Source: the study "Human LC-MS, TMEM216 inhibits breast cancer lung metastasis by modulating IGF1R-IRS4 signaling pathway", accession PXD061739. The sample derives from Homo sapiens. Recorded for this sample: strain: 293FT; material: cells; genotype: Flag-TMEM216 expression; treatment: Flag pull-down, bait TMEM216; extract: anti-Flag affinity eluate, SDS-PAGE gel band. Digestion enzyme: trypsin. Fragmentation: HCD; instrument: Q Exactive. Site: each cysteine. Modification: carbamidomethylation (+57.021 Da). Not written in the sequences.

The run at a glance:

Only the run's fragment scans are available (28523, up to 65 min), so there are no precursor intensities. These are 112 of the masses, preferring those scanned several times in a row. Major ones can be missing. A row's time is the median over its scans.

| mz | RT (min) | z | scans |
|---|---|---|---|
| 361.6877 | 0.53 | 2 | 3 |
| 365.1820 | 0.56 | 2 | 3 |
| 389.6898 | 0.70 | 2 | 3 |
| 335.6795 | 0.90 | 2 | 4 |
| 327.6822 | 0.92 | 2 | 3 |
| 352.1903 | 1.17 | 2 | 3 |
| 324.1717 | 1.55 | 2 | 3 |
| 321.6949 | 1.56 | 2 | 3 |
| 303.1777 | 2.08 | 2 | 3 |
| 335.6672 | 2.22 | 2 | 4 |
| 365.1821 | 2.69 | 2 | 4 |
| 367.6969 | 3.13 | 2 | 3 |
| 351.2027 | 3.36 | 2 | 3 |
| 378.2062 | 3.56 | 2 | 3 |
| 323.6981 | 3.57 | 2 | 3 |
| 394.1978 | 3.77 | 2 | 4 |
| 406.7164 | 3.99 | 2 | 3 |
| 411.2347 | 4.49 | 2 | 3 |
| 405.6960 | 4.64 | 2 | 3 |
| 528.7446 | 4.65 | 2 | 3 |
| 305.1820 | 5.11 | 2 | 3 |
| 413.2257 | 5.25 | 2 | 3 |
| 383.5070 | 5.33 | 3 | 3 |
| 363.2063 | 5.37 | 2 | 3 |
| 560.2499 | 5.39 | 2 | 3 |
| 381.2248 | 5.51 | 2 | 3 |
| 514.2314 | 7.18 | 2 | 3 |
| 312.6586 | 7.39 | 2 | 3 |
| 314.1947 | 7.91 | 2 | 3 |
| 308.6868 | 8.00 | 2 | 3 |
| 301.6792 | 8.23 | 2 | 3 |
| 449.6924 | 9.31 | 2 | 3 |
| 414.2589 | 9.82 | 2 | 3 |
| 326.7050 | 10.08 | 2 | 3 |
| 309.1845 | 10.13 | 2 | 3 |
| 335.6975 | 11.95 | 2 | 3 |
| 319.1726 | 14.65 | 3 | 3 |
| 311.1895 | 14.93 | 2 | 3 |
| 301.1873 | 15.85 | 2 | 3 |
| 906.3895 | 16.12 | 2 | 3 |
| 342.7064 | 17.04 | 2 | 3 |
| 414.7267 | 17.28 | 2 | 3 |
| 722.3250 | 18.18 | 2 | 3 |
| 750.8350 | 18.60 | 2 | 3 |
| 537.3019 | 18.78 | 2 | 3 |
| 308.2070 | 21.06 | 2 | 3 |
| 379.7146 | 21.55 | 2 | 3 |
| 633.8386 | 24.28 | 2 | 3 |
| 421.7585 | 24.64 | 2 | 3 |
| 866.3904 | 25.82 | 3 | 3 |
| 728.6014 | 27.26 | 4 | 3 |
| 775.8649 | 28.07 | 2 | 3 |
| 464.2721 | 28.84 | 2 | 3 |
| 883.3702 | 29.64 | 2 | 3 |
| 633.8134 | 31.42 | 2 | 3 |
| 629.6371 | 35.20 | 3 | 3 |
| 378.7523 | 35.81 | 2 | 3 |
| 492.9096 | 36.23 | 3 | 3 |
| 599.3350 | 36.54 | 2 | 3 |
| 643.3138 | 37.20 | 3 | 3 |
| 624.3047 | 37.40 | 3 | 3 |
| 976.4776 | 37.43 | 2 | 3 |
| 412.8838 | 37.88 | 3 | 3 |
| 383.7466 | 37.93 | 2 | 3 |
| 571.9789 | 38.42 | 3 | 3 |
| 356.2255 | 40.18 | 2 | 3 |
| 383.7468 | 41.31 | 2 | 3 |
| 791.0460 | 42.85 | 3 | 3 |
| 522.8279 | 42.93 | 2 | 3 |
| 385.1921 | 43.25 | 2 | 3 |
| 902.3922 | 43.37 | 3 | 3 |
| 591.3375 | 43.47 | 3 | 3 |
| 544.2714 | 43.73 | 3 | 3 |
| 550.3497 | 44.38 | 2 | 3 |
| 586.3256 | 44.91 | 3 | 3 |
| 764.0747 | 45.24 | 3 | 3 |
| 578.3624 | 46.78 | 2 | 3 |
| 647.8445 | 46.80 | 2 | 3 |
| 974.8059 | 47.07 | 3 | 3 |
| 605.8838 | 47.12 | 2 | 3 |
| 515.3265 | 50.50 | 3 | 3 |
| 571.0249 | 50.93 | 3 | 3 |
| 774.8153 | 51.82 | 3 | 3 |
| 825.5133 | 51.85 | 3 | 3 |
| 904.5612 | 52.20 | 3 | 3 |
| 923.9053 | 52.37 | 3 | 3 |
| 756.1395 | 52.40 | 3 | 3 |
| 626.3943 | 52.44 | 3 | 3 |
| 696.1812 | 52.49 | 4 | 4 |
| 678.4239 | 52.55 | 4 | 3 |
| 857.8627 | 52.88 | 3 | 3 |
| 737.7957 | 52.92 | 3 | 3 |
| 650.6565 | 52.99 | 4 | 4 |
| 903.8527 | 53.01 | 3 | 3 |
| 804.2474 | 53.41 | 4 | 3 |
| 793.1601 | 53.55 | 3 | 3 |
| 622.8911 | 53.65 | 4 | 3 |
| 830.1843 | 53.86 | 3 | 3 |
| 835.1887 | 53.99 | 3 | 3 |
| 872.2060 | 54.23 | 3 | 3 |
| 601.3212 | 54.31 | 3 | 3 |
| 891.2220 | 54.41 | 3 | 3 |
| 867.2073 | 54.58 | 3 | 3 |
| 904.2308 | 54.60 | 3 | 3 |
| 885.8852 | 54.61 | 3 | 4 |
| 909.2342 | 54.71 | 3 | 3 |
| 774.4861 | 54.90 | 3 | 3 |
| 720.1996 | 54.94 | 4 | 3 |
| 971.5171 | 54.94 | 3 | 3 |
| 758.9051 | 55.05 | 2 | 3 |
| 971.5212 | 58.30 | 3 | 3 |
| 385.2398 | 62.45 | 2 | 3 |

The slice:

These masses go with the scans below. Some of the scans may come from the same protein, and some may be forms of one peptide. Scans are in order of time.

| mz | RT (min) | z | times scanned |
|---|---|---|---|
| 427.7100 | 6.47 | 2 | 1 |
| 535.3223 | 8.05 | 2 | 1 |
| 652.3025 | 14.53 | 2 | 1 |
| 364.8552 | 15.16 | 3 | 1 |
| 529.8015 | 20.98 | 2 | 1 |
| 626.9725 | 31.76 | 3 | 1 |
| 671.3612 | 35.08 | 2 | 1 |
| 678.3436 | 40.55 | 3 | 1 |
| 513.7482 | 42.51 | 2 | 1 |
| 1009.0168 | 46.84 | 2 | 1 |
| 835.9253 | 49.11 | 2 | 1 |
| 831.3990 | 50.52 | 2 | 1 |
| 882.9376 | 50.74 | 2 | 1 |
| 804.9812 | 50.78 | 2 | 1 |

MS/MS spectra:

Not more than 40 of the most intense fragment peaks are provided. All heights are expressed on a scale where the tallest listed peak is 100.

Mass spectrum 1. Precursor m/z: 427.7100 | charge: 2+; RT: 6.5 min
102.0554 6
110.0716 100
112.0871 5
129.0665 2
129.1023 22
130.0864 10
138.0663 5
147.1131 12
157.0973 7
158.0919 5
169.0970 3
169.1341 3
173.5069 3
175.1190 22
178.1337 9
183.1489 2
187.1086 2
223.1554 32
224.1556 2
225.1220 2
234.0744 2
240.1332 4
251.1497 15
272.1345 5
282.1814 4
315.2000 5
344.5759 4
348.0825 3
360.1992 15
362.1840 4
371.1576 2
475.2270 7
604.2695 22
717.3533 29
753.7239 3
Identified fragments: 175.1190: y1, 360.1992: y3, 475.2270: y4, 604.2695: y5, 717.3533: y6, 251.1497: b2, 158.0919: y1-NH3, 272.1345: y2-NH3, 362.1840: b3-H2O, 223.1554: a2, 102.0554: immonium E, 110.0716: immonium H, 112.0871: immonium R-NH3
Peptide call: HLEDANR
Match probability: 99%

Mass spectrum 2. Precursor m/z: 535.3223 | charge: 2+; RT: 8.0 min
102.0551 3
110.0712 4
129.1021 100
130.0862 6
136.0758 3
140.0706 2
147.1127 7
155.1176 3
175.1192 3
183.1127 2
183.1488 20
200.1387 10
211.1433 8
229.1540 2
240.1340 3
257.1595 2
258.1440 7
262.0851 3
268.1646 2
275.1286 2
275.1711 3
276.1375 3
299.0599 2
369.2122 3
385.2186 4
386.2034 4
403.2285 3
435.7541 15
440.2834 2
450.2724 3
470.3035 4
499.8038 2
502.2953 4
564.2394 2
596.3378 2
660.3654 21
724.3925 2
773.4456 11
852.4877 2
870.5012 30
Identified fragments: 147.1127: y1, 275.1711: y2, 403.2285: y3, 502.2953: y4, 660.3654: y6, 773.4456: y7, 870.5012: y8, 435.7541: y8^2, 499.8038: y9^2, 200.1387: b2, 129.1021: y1-H2O, 130.0862: y1-NH3, 257.1595: y2-H2O, 258.1440: y2-NH3, 385.2186: y3-H2O, 386.2034: y3-NH3, 852.4877: y8-H2O, 183.1127: b2-NH3, 450.2724: b5-NH3, 183.1488: internal-PL-CO, 211.1433: internal-PL, 268.1646: internal-PLG, 369.2122: internal-PLGT, 596.3378: internal-PLGTVQ
Peptide call: AKPLGTVQQK
Match probability: 99%

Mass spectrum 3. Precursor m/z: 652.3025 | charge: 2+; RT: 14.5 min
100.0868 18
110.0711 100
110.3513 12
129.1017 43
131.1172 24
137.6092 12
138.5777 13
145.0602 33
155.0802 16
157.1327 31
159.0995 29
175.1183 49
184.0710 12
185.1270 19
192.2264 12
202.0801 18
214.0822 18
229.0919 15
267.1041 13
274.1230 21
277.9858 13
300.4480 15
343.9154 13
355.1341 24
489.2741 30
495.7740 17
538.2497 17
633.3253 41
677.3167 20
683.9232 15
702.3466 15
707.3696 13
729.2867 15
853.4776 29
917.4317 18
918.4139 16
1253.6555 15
Identified fragments: -
Peptide call: unidentified

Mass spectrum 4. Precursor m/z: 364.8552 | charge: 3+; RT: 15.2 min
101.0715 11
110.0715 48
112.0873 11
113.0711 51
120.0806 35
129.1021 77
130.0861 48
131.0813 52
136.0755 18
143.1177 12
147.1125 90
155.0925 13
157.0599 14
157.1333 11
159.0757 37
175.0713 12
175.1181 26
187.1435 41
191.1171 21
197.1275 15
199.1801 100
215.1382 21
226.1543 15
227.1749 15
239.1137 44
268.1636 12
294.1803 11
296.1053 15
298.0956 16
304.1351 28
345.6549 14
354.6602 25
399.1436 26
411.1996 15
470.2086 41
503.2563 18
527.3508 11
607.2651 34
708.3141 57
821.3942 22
Identified fragments: 147.1125: y1, 470.2086: y3, 607.2651: y4, 304.1351: y4^2, 708.3141: y5, 354.6602: y5^2, 821.3942: y6, 411.1996: y6^2, 159.0757: b2, 129.1021: y1-H2O, 130.0861: y1-NH3, 345.6549: y5-H2O^2, 131.0813: a2, 187.1435: internal-TL-CO, 197.1275: internal-TL-H2O, 199.1801: internal-LI-CO, 215.1382: internal-TL, 227.1749: internal-LI, 239.1137: internal-TH, 298.0956: internal-HC, 399.1436: internal-THC, 110.0715: immonium H, 136.0755: immonium Y
Peptide call: GTLITHCYK
Match probability: 99%

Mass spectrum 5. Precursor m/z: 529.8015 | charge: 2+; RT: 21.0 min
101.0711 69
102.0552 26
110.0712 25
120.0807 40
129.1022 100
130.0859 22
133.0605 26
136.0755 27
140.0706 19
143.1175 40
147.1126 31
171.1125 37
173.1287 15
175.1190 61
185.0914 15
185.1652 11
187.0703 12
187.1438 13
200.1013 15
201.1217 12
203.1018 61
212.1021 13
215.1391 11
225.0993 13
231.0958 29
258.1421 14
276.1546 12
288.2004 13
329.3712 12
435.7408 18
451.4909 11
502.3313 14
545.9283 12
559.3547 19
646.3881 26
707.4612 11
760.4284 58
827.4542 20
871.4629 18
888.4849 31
Identified fragments: 175.1190: y1, 288.2004: y2, 502.3313: y4, 559.3547: y5, 646.3881: y6, 760.4284: y7, 888.4849: y8, 171.1125: b2, 871.4629: y8-NH3, 435.7408: y8-H2O^2, 143.1175: a2, 258.1421: internal-SGL, 101.0711: immonium Q
Peptide call: VAQNSGLTLR
Match probability: 99%

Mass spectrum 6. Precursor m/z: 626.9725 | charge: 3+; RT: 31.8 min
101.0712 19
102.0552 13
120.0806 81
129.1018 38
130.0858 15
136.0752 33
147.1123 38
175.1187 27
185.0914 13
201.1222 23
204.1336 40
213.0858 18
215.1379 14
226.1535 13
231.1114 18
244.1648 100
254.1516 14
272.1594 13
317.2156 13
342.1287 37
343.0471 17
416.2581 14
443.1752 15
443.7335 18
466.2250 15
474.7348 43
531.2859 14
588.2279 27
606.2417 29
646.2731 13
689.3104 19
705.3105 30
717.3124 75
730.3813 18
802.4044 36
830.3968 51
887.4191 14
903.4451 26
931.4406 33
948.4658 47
Identified fragments: 175.1187: y1, 416.2581: y3, 531.2859: y4, 730.3813: y6, 272.1594: b3, 254.1516: b3-H2O, 887.4191: b9-H2O, 244.1648: a3, 101.0712: immonium Q, 102.0552: immonium E, 120.0806: immonium F
Peptide call: ASLAQGFTEDQAQDIQR isolated at M+1
Match probability: 85%
Not ruled out: another sequence or form, probability 15%

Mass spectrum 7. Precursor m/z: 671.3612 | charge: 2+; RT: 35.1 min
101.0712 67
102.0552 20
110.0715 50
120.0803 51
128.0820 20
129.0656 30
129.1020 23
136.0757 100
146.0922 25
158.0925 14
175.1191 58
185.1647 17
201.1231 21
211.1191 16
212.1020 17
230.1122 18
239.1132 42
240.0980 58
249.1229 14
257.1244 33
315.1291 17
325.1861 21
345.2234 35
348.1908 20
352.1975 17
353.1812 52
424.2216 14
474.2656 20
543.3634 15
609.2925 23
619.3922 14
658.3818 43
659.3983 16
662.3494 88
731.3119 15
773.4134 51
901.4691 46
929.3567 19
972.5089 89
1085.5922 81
Identified fragments: 175.1191: y1, 345.2234: y3, 474.2656: y4, 658.3818: y6, 773.4134: y7, 901.4691: y8, 972.5089: y9, 1085.5922: y10, 257.1244: b2, 158.0925: y1-NH3, 239.1132: b2-H2O, 240.0980: b2-NH3, 352.1975: b3-H2O, 353.1812: b3-NH3, 424.2216: b4-NH3, 101.0712: a1, 662.3494: parent-H2O^2, 315.1291: internal-AQD, 102.0552: immonium E
Peptide call: QQLAQDALEGLR
Match probability: 99%

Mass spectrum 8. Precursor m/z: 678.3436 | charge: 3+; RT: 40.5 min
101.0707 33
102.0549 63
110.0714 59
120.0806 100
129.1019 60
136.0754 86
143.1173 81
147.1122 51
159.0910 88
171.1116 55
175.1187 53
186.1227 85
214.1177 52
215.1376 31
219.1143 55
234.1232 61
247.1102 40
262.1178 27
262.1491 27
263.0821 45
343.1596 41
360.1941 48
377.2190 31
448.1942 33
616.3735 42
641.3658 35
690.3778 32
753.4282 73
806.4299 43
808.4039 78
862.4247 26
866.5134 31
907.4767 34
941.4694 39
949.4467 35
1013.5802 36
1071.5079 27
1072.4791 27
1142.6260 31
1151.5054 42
Identified fragments: 175.1187: y1, 262.1491: y2, 690.3778: y6, 862.4247: y8, 949.4467: y9, 1151.5054: y11, 247.1102: b2, 360.1941: b3, 641.3658: b6, 219.1143: a2, 101.0707: immonium Q, 102.0549: immonium E
Peptide call: M[Oxidation]VIPALIQSDSGDSIEVSR
Match probability: 99%

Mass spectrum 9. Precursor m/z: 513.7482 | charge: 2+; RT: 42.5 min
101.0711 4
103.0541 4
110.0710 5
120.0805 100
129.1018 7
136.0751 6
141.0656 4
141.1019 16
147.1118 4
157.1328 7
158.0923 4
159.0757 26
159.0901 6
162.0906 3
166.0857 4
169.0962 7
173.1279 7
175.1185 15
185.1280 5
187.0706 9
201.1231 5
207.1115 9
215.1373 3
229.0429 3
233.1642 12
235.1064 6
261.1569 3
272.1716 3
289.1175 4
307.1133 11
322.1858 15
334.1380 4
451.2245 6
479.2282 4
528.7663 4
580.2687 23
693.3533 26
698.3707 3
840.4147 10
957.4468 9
Identified fragments: 175.1185: y1, 322.1858: y2, 451.2245: y3, 580.2687: y4, 693.3533: y5, 840.4147: y6, 187.0706: b2, 334.1380: b3, 158.0923: y1-NH3, 159.0757: a2, 233.1642: internal-FL-CO, 261.1569: internal-FL, 120.0805: immonium F
Peptide call: DAFLEEFR
Match probability: 99%

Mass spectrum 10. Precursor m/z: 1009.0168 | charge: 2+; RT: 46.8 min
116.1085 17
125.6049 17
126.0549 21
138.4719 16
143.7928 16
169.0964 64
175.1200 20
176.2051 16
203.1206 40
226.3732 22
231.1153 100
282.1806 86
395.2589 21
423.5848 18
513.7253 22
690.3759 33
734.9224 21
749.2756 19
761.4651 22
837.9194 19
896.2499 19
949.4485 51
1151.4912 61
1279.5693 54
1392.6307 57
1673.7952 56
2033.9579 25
Against scan 8, the neutral mass is about 15.99 Da lighter. Shared peaks include scan 8's y1, y6 and y9. Moved by the same mass: that scan's b2 to 231.1153.
Identified fragments: 175.1200: y1, 690.3759: y6, 949.4485: y9, 1279.5693: y12, 231.1153: b2, 203.1206: a2, 282.1806: internal-IPA
Peptide call: MVIPALIQSDSGDSIEVSR
Match probability: 90%

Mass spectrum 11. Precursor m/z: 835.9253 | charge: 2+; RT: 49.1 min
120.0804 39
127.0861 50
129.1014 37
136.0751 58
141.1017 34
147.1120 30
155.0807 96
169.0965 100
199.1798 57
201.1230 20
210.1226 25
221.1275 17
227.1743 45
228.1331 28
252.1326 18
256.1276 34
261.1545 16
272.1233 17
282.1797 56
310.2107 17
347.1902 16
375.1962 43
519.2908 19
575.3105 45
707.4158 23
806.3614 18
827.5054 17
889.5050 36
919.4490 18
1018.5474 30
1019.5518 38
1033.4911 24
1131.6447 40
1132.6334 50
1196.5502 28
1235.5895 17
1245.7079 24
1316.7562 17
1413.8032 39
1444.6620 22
Identified fragments: 147.1120: y1, 347.1902: y3, 806.3614: y7, 919.4490: y8, 1033.4911: y9, 1196.5502: y10, 1444.6620: y12, 227.1743: b2, 129.1014: y1-H2O, 310.2107: b3-H2O, 199.1798: a2, 120.0804: immonium F, 136.0751: immonium Y
Peptide call: LLTFYNLADCIAEK
Match probability: 99%

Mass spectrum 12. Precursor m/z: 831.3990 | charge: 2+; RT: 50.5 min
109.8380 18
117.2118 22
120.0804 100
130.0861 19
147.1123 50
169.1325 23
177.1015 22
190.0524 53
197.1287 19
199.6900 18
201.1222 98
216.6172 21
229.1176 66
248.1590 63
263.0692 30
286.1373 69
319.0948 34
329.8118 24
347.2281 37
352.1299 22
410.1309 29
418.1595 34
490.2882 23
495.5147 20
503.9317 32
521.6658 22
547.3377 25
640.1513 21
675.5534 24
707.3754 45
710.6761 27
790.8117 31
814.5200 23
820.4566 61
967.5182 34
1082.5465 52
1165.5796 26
Identified fragments: 147.1123: y1, 248.1590: y2, 347.2281: y3, 547.3377: y5, 707.3754: y6, 820.4566: y7, 967.5182: y8, 1082.5465: y9, 229.1176: b2, 286.1373: b3, 130.0861: y1-NH3, 1165.5796: y10-CH4SO, 201.1222: a2, 263.0692: internal-M[Oxidation]D, 352.1299: internal-GFM[Oxidation], 120.0804: immonium F
Peptide call: DLGFM[Oxidation]DFICSLVTK
Match probability: 99%

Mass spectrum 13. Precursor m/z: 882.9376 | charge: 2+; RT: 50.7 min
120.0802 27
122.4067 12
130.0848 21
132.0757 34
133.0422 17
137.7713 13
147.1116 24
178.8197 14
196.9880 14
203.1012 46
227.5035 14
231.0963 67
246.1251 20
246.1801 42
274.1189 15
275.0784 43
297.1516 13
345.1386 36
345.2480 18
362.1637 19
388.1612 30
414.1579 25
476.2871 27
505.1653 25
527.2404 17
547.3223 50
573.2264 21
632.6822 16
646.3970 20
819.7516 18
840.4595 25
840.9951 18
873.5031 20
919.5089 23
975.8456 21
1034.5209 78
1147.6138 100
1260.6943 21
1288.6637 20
Identified fragments: 147.1116: y1, 246.1801: y2, 345.2480: y3, 476.2871: y4, 547.3223: y5, 646.3970: y6, 919.5089: y8, 1034.5209: y9, 1147.6138: y10, 1260.6943: y11, 231.0963: b2, 345.1386: b3, 505.1653: b4, 130.0848: y1-NH3, 203.1012: a2, 246.1251: internal-CI-CO, 274.1189: internal-CI, 275.0784: internal-NC, 388.1612: internal-NCI, 133.0422: immonium C(cam)
Peptide call: TENCIIDCLVAMVVK
Match probability: 99%

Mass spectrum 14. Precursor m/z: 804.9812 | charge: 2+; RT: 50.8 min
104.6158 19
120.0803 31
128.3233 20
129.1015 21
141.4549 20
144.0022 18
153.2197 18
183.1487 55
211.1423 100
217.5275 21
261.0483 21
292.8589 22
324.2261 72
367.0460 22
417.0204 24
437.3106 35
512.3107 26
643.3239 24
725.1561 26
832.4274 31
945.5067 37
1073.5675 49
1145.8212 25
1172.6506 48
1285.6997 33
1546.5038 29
Identified fragments: 832.4274: y8, 945.5067: y9, 1073.5675: y10, 1172.6506: y11, 211.1423: b2, 324.2261: b3, 437.3106: b4, 129.1015: y1-H2O, 183.1487: a2
Peptide call: LPILVQLVDTLGAEK
Match probability: 90%

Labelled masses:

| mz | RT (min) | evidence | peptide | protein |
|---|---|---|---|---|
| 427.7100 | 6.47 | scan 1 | HLEDANR | HOOK2 |
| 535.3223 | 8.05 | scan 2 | AKPLGTVQQK | HEATR1 |
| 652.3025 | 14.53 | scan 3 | no label | - |
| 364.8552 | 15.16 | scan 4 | GTLITHCYK | HEATR1 |
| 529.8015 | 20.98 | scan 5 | VAQNSGLTLR | FANCG |
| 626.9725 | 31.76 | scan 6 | ASLAQGFTEDQAQDIQR isolated at M+1 | FANCG |
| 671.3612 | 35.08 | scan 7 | QQLAQDALEGLR | FANCG |
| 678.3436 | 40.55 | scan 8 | M[Oxidation]VIPALIQSDSGDSIEVSR | HEATR1 |
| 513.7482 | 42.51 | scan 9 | DAFLEEFR | FANCG |
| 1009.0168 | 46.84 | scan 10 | MVIPALIQSDSGDSIEVSR | HEATR1 |
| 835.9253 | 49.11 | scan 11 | LLTFYNLADCIAEK | HEATR1 |
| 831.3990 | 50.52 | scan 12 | DLGFM[Oxidation]DFICSLVTK | HEATR1 |
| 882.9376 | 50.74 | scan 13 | TENCIIDCLVAMVVK | HEATR1 |
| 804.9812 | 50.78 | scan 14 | LPILVQLVDTLGAEK | HEATR1 |

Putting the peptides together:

- Scans 2, 4, 8, 10, 11, 12, 13 and 14: 7 peptides of HEAT repeat-containing protein 1 (HEATR1, Q9H583). These scans cover residues 176-198, 1171-1180, 1352-1370, 1396-1410, 1892-1906 and 1933-1946 of its 2144 residues.
- Scans 5, 6, 7 and 9: 4 peptides of Fanconi anemia group G protein (FANCG, O15287). These scans cover residues 29-38, 40-51, 82-98 and 606-613 of its 622 residues.